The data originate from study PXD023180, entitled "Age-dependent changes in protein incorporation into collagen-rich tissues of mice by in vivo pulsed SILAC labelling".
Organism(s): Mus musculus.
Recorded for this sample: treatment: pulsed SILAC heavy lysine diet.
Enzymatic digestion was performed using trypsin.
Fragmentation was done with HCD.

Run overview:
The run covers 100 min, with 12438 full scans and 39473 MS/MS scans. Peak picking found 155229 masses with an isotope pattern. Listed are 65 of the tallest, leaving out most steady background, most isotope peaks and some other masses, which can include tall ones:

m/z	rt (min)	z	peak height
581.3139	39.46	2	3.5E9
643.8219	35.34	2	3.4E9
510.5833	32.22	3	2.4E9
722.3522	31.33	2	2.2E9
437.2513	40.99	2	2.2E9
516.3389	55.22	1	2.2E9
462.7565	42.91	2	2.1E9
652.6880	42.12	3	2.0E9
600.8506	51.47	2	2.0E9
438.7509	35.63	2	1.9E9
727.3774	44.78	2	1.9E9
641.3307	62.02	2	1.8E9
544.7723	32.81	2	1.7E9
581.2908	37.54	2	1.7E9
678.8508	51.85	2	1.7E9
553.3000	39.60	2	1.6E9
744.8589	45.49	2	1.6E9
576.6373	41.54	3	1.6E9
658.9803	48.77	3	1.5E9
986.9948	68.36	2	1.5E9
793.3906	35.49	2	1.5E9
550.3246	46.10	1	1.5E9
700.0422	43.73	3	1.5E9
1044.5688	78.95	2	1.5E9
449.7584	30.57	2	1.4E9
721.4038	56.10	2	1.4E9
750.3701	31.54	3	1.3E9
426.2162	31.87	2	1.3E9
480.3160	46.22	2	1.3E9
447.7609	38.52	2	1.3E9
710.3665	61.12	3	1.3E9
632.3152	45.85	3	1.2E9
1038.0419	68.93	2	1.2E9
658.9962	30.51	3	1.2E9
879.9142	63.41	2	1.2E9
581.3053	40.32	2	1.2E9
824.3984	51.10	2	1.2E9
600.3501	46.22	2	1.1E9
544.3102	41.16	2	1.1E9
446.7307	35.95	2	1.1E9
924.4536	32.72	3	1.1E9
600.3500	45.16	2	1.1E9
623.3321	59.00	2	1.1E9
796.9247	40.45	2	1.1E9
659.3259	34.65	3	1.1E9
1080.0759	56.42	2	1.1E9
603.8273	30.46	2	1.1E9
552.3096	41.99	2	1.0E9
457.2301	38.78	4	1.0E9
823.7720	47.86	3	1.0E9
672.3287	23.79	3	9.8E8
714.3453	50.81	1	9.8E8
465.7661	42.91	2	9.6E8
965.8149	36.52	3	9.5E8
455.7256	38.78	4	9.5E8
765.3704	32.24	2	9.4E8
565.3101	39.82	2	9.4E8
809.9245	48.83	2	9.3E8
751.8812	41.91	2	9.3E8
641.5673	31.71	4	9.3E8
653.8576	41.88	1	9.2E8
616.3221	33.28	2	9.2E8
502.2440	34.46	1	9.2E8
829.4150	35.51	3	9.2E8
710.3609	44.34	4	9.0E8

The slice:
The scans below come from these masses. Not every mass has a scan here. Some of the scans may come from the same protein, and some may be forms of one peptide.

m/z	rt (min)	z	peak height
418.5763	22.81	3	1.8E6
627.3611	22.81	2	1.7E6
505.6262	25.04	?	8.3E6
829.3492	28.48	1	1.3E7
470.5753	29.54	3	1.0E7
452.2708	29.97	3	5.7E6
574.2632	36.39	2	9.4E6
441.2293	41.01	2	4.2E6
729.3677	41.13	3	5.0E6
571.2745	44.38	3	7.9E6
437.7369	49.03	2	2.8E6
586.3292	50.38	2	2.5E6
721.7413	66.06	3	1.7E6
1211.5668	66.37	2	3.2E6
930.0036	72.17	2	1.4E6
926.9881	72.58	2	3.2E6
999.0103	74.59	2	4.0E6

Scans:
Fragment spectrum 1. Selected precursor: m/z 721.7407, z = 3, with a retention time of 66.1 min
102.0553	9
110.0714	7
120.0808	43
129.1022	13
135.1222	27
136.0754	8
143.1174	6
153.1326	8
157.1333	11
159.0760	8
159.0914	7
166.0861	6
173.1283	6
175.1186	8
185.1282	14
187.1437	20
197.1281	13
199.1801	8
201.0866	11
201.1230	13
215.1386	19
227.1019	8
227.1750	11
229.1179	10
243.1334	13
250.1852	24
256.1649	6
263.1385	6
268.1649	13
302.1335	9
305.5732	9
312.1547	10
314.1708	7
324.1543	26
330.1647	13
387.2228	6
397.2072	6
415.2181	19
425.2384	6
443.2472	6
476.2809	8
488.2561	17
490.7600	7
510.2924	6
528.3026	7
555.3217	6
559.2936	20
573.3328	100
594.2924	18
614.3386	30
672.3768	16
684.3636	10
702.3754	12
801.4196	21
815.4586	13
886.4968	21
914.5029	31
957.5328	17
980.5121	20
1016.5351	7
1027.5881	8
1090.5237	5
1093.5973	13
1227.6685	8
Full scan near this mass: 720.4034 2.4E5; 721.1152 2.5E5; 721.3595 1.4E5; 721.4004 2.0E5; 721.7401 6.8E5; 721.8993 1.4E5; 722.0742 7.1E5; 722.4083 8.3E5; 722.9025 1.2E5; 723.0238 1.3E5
Ion assignments:
immonium E	102.0553
immonium F	120.0808
y1-H2O	135.1222
a2	143.1174
y1	153.1326
y2	250.1852
internal LAA	256.1649
internal EAI	314.1708
internal EPP	324.1543
y4	476.2809
b9^2+	490.7600
y5-H2O	555.3217
y5	573.3328
y6-H2O	684.3636
y6	702.3754
y7	815.4586
y8	886.4968
y9	957.5328
b9	980.5121
b10	1093.5973
Candidate sequences:
- GLK(+6)NVFDEAILAALEPPEPK(+6) [0.99]

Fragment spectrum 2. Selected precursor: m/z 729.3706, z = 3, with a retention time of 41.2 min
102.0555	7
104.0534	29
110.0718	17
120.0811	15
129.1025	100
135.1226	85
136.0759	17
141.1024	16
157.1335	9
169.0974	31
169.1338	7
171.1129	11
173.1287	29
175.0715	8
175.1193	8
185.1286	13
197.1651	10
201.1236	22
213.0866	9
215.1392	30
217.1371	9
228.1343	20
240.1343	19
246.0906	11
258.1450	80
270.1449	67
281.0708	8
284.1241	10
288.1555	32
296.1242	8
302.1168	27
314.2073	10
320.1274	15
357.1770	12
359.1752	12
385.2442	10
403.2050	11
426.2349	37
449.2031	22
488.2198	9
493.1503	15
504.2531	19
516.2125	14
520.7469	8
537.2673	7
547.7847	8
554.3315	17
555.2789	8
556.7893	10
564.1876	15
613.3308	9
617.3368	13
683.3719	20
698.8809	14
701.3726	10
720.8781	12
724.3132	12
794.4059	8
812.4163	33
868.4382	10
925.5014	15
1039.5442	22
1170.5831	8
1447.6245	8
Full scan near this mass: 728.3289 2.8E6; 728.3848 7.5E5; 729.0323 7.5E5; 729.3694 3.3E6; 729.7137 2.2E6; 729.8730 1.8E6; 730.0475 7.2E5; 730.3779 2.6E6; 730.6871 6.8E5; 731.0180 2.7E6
Ion assignments: none made
Candidate sequences: not identified

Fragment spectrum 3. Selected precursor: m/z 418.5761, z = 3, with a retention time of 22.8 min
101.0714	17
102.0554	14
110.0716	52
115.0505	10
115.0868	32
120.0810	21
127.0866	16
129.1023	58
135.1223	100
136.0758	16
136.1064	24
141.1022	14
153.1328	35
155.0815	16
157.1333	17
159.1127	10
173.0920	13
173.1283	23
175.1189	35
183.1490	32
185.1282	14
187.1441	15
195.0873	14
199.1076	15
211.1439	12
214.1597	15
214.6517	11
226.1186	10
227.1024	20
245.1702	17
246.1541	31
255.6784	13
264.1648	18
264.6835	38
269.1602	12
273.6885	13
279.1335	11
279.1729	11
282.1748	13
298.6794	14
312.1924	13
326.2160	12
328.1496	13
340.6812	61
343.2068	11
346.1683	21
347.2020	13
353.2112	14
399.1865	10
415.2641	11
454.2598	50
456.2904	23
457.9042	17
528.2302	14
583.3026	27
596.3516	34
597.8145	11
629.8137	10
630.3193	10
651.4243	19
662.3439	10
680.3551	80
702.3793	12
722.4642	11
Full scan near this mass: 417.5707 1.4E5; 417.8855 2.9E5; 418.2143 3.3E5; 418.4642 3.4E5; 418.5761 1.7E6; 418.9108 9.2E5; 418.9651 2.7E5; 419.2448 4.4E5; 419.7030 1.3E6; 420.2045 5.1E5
Ion assignments:
a1	101.0714
immonium E	102.0554
y1-H2O	135.1223
y1-NH3	136.1064
y1	153.1328
b2-H2O	245.1702
b2-NH3	246.1541
y2-H2O	264.1648
b5-NH3^2+	279.1729
y2	282.1748
internal PIT	312.1924
internal TPE	328.1496
y6^2+	340.6812
b3-NH3	343.2068
y3	353.2112
internal PETA	399.1865
y4	454.2598
b4-NH3	456.2904
internal PETAE	528.2302
y5	583.3026
y6-H2O	662.3439
y6	680.3551
Candidate sequences:
- QK(+6)PITPETAEK(+6) [0.99]

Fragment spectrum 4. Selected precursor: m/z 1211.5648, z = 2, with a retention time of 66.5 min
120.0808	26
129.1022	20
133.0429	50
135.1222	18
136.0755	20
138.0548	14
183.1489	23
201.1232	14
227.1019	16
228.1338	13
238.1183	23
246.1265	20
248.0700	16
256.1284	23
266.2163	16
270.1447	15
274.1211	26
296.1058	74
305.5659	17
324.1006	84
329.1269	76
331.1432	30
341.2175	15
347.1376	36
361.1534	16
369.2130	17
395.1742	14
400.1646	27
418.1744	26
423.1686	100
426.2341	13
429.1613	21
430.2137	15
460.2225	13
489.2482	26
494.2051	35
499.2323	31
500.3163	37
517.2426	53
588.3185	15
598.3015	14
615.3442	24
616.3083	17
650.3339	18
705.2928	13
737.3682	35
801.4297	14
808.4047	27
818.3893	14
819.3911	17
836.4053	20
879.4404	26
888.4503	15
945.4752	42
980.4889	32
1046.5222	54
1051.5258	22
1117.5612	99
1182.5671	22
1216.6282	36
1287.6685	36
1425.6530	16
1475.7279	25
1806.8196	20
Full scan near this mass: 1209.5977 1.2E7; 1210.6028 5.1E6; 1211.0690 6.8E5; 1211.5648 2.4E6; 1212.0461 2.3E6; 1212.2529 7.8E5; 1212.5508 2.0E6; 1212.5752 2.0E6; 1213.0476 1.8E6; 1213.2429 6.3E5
Ion assignments:
immonium F	120.0808
immonium C(cam)	133.0429
y1-H2O	135.1222
y2	266.2163
b3-H2O	329.1269
internal C(cam)LG	331.1432
b3	347.1376
internal SC(cam)L	361.1534
internal SC(cam)LG	418.1744
internal C(cam)LGV	430.2137
b4	460.2225
a5	489.2482
b5-H2O	499.2323
y4	500.3163
b5	517.2426
a6	588.3185
b6-H2O	598.3015
y5	615.3442
b6	616.3083
y6	801.4297
y7	888.4503
y8	945.4752
y9	1046.5222
y10	1117.5612
y11	1216.6282
y12	1287.6685
y14	1475.7279
y17	1806.8196
Candidate sequences:
- VSC(cam)LGVTDDGMAVATGSWDSFLK(+6) [0.99]

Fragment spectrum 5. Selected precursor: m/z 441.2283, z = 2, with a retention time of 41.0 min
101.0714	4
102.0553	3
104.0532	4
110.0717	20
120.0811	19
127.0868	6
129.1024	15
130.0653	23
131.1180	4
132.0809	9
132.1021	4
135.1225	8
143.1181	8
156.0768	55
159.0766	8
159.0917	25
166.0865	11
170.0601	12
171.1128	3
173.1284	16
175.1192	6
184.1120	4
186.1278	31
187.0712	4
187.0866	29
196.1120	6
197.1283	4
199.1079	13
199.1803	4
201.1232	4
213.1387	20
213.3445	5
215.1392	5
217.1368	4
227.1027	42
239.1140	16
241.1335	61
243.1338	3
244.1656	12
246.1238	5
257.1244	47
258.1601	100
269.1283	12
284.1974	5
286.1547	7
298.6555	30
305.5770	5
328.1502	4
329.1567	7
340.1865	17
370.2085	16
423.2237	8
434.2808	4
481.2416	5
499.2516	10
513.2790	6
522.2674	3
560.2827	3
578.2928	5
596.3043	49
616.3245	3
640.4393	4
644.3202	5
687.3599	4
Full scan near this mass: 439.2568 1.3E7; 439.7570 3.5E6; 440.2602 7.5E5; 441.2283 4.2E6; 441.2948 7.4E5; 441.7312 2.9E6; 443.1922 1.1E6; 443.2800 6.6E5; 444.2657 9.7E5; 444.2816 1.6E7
Ion assignments:
immonium E	102.0553
immonium H	110.0717
y1	156.0768
immonium W	159.0917
internal VP	197.1283
internal PE-CO	199.1079
internal IT	215.1392
internal PE	227.1027
y2-H2O	239.1140
internal EI	243.1338
y2	257.1244
a2	258.1601
b2	286.1547
y5^2+	298.6555
internal PEI	340.1865
y3	370.2085
y4-H2O	481.2416
y4	499.2516
y5-H2O	578.2928
y5	596.3043
Candidate sequences:
- WVPEITH [0.99]

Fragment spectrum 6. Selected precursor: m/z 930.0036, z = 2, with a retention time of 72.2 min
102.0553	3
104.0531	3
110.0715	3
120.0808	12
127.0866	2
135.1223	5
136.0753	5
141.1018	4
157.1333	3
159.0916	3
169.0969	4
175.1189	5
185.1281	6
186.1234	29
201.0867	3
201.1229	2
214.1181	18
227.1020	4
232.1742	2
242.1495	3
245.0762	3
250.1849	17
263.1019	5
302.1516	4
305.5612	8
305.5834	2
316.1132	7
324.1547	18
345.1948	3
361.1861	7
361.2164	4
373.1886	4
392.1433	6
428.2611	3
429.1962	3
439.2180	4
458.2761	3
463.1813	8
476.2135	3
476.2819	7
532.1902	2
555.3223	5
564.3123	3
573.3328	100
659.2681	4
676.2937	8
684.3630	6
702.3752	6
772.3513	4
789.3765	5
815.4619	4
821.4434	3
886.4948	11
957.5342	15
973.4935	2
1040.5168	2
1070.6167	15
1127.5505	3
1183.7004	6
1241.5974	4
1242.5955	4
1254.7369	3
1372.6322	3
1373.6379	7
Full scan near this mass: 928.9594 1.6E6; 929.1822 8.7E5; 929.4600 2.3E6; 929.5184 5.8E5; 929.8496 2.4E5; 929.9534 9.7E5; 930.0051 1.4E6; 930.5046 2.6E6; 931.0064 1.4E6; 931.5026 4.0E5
Compared with scan 1, this peptide measures about 304.21 Da lighter. Recurring here: that scan's y2, y4, y5, y6, y7, y8 and y9. Shifted by that mass: scan 1's b9 to 676.2937 (b6 here), b10 to 789.3765 (b7 here).
Ion assignments:
immonium E	102.0553
immonium F	120.0808
y1-H2O	135.1223
internal AI-CO	157.1333
internal AI	185.1281
a2	186.1234
internal EA	201.0867
b2	214.1181
internal EP	227.1020
y2-H2O	232.1742
internal DE	245.0762
y2	250.1849
internal FD	263.1019
internal DEA	316.1132
internal EPP	324.1547
b3	361.1861
y3-H2O	361.2164
internal FDE	392.1433
internal DEAI	429.1962
internal FDEA	463.1813
b4	476.2135
y4	476.2819
y5-H2O	555.3223
y5	573.3328
b6-NH3	659.2681
b6	676.2937
y6-H2O	684.3630
y6	702.3752
b7-NH3	772.3513
b7	789.3765
y7	815.4619
y8	886.4948
y9	957.5342
b9	973.4935
y10	1070.6167
y11	1183.7004
y12	1254.7369
Candidate sequences:
- NVFDEAILAALEPPEPK(+6) [0.99]

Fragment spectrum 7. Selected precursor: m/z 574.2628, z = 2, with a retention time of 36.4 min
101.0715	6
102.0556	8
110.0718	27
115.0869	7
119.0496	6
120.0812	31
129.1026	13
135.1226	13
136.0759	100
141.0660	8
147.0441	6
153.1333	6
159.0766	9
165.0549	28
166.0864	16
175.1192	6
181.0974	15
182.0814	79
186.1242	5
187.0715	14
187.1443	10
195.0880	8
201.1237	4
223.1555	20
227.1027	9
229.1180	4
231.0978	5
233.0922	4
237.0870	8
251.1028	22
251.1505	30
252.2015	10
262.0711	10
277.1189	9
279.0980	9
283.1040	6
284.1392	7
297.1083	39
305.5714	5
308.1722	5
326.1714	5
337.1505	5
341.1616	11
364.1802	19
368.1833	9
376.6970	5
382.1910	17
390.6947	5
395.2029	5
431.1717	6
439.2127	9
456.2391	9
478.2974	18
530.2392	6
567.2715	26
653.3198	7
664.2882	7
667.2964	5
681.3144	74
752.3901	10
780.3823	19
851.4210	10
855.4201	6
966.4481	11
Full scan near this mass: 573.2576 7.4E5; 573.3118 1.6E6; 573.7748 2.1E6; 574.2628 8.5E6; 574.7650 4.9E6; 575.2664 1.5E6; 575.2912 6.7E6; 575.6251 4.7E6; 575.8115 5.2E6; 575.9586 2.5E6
Ion assignments:
immonium Q	101.0715
immonium H	110.0718
immonium Y	136.0759
internal AD-CO	159.0766
y1	182.0814
internal AD	187.0715
a2	223.1555
b2	251.1505
y2-H2O	279.0980
b5^2+	284.1392
y2	297.1083
b6^2+	341.1616
b3-H2O	364.1802
b3	382.1910
b7^2+	390.6947
internal MGQN	431.1717
b4	439.2127
b5	567.2715
a6	653.3198
b6-NH3	664.2882
b6	681.3144
a7	752.3901
b7	780.3823
b8	851.4210
b9	966.4481
Candidate sequences:
- HIMGQNVADY [0.99]

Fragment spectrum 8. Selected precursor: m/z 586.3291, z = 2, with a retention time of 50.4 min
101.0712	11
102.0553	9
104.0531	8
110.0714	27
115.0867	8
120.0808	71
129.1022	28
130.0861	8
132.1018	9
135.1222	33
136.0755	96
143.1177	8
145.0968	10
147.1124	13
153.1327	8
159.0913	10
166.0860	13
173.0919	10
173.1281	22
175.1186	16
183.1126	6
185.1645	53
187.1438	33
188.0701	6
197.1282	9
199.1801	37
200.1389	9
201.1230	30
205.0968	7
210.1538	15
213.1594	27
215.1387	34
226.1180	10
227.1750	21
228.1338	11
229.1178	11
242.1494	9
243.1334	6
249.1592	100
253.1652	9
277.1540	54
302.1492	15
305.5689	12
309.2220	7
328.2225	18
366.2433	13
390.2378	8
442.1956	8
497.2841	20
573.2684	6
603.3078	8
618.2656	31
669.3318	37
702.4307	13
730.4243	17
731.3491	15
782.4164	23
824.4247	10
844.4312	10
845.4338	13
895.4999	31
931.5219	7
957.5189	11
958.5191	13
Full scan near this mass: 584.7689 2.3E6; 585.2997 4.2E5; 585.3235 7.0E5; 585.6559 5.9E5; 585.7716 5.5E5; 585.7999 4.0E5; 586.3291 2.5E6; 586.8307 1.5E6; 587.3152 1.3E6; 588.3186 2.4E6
Ion assignments:
immonium M	104.0531
y1-H2O	135.1222
immonium Y	136.0755
y1	153.1327
y2	210.1538
a2	249.1592
b2	277.1540
y3	309.2220
y4	366.2433
b3	390.2378
y5	497.2841
y7	669.3318
y8	782.4164
y9	895.4999
Candidate sequences:
- YIIIGDMGVGK(+6) [0.99]

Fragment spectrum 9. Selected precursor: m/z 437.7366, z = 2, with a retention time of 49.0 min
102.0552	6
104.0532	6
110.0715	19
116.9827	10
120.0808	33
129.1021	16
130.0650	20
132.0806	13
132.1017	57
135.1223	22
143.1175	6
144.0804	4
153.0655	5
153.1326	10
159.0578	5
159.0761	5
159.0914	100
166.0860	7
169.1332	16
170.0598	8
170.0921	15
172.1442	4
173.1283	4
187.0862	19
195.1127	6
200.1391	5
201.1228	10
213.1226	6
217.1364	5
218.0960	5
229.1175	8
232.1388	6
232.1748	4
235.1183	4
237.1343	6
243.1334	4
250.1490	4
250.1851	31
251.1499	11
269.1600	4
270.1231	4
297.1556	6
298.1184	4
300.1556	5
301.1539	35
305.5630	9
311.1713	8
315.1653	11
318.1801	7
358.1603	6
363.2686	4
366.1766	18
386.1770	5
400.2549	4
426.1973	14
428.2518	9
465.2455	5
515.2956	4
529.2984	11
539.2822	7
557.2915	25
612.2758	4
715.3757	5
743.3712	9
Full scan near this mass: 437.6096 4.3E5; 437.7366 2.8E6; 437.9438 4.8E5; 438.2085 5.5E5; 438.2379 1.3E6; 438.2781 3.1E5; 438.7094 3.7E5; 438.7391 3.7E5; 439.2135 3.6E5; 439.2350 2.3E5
Ion assignments: none made
Candidate sequences: not identified

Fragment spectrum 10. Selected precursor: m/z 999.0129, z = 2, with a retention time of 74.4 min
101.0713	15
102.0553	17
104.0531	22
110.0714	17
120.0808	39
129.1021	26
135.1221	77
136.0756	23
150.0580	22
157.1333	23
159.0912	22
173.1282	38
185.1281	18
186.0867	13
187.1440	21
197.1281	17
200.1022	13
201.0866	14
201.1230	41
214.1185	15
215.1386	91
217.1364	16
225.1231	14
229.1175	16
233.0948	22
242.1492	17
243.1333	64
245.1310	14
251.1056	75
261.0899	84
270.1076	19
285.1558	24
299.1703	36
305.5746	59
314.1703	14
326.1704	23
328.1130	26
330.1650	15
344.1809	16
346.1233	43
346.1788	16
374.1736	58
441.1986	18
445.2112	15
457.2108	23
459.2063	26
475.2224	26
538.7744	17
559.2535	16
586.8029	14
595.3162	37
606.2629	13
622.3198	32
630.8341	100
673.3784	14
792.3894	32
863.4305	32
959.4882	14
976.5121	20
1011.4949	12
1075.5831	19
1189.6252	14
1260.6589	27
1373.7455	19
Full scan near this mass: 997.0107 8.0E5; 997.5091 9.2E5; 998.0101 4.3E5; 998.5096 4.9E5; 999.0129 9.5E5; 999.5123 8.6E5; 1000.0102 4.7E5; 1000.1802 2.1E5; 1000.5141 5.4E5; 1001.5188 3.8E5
Ion assignments:
immonium E	102.0553
immonium M	104.0531
y1	150.0580
a2	157.1333
b2	185.1281
y2-H2O	233.0948
y2	251.1056
internal VNA	285.1558
internal NAI	299.1703
internal ELT-H2O	326.1704
internal ELT	344.1809
y3-H2O	346.1788
internal IME	374.1736
internal AIME	445.2112
y4-H2O	475.2224
b11-NH3^2+	586.8029
b11^2+	595.3162
y5-H2O	606.2629
b12-NH3^2+	622.3198
b12^2+	630.8341
b8	863.4305
b9-NH3	959.4882
b9	976.5121
b10	1075.5831
b11	1189.6252
b12	1260.6589
b13	1373.7455
Candidate sequences:
- ALK(+6)NNSNDIVNAIMELTM [0.99]

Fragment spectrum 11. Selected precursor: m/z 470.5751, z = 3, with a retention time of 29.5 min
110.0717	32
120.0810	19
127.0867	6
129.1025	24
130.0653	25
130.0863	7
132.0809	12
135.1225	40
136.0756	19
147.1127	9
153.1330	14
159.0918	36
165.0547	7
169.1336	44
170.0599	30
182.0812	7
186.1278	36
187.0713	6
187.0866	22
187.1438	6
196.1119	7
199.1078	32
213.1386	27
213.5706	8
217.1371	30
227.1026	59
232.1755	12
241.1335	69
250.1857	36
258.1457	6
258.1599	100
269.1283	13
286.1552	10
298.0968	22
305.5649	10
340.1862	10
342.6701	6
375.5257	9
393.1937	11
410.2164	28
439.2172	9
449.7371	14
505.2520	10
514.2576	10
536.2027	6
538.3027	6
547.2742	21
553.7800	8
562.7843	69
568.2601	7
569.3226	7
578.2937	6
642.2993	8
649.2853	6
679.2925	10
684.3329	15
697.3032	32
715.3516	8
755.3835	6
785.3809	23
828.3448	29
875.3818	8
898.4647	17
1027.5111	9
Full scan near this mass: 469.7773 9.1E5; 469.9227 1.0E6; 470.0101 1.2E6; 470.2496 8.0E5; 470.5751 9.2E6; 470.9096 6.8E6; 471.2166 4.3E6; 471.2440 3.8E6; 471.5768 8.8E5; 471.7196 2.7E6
Compared with scan 5, this peptide measures about 528.26 Da heavier. The peaks in common include that scan's b2. Moved by the same mass, divided by the ion's charge: that scan's y1 to 684.3329 (y5 here), y2 to 785.3809 (y6 here), y3 to 898.4647 (y7 here), y4 to 1027.5111 (y8 here), y5^2+ to 562.7843 (y9^2+ here).
Ion assignments:
immonium H	110.0717
y1-H2O	135.1225
y1	153.1330
immonium W	159.0918
y2-H2O	232.1755
y2	250.1857
a2	258.1599
b2	286.1552
internal PEI	340.1862
y5^2+	342.6701
y9^3+	375.5257
y6^2+	393.1937
y3	410.2164
y7^2+	449.7371
y8-H2O^2+	505.2520
y8^2+	514.2576
internal THHC(cam)	536.2027
y4	547.2742
y9-H2O^2+	553.7800
y9^2+	562.7843
internal PEITH	578.2937
y5	684.3329
internal PEITHH	715.3516
y6	785.3809
y7	898.4647
y8	1027.5111
Candidate sequences:
- WVPEITHHC(cam)PK(+6) [0.99]

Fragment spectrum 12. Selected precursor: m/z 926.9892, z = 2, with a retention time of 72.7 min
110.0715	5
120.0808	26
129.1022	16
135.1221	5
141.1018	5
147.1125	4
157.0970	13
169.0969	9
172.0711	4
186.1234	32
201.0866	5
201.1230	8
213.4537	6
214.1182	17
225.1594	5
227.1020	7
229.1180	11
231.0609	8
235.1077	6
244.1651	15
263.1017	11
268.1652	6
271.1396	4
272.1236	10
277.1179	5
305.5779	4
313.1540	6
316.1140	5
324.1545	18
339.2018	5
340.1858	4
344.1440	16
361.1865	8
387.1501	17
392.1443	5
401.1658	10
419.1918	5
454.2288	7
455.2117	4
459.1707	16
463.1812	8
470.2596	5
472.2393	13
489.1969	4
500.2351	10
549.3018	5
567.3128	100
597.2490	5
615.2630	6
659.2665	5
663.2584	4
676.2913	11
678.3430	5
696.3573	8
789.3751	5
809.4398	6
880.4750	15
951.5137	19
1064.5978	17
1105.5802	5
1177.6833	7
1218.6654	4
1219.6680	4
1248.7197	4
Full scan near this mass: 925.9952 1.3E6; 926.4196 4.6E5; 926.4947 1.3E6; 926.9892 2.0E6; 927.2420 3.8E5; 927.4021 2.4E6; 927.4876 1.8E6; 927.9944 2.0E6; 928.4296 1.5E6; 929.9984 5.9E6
Compared with scan 6, the neutral mass is about 6.03 Da lighter. The peaks in common include that scan's b2, b3, b6 and b7. Shifted by that mass: scan 6's y4 to 470.2596, y5 to 567.3128, y6 to 696.3573, y7 to 809.4398, y8 to 880.4750.
Ion assignments:
immonium F	120.0808
y1-H2O	129.1022
y1	147.1125
a2	186.1234
internal EA	201.0866
b2	214.1182
internal EP	227.1020
internal FD-CO	235.1077
y2	244.1651
internal FD	263.1017
internal DEA	316.1140
internal EPP	324.1545
internal LEP	340.1858
b3	361.1865
internal FDE	392.1443
internal FDEA	463.1812
y4	470.2596
y5-H2O	549.3018
y5	567.3128
b6-NH3	659.2665
b6	676.2913
y6-H2O	678.3430
y6	696.3573
b7	789.3751
y7	809.4398
y8	880.4750
y9	951.5137
y10	1064.5978
y11	1177.6833
y12	1248.7197
Candidate sequences:
- NVFDEAILAALEPPEPK [0.99]

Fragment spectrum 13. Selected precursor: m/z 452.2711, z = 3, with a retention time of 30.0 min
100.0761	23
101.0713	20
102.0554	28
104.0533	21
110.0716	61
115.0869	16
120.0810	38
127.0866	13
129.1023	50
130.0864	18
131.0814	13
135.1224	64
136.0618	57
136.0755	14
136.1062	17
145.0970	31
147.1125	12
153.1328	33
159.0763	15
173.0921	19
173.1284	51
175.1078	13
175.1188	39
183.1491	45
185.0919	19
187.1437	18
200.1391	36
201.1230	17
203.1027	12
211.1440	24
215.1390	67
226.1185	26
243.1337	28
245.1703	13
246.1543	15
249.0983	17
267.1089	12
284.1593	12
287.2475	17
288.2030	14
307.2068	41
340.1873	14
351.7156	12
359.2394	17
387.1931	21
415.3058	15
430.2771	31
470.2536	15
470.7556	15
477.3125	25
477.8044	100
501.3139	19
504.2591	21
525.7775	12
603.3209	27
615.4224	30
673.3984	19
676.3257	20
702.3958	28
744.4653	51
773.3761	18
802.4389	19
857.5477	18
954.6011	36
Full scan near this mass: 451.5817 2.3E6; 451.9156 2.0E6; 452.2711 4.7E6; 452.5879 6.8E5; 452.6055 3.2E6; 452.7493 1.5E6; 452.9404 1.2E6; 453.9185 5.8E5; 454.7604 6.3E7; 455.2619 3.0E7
Ion assignments:
immonium Q	101.0713
immonium E	102.0554
y1-H2O	135.1224
y1-NH3	136.1062
y1	153.1328
a2	215.1390
b2	243.1337
y2	287.2475
internal PLE	340.1873
y3	415.3058
y8^2+	477.8044
y5	615.4224
y6	744.4653
y7	857.5477
y8	954.6011
Candidate sequences:
- IEGTPLETVQK(+6)K(+6) [0.99]

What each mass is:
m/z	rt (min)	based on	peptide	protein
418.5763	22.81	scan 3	QK(+6)PITPETAEK(+6)	Cdc42
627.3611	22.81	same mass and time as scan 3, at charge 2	QK(+6)PITPETAEK(+6)	Cdc42
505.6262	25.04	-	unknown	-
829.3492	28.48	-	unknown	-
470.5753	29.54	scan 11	WVPEITHHC(cam)PK(+6)	Cdc42
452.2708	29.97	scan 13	IEGTPLETVQK(+6)K(+6)	Ndufb3
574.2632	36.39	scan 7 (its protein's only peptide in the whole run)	HIMGQNVADY	Rpl5 (rests on one peptide)
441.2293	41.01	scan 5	WVPEITH	Cdc42
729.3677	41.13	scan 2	unknown	-
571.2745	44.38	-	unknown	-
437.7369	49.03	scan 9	unknown	-
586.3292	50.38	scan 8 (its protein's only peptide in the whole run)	YIIIGDMGVGK(+6)	Rab14 (rests on one peptide)
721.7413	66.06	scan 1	GLK(+6)NVFDEAILAALEPPEPK(+6)	Cdc42
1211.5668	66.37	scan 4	VSC(cam)LGVTDDGMAVATGSWDSFLK(+6)	Gnb2 (or a close relative)
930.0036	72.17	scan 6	NVFDEAILAALEPPEPK(+6)	Cdc42
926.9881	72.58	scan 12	NVFDEAILAALEPPEPK	Cdc42
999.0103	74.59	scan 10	ALK(+6)NNSNDIVNAIMELTM	Naca

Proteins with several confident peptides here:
- Scans 1, 3, 5, 6, 11 and 12: 5 peptides of Cell division control protein 42 homolog (Cdc42, P60766). These scans cover residues 97-107, 134-144 and 164-183 of its 191 residues.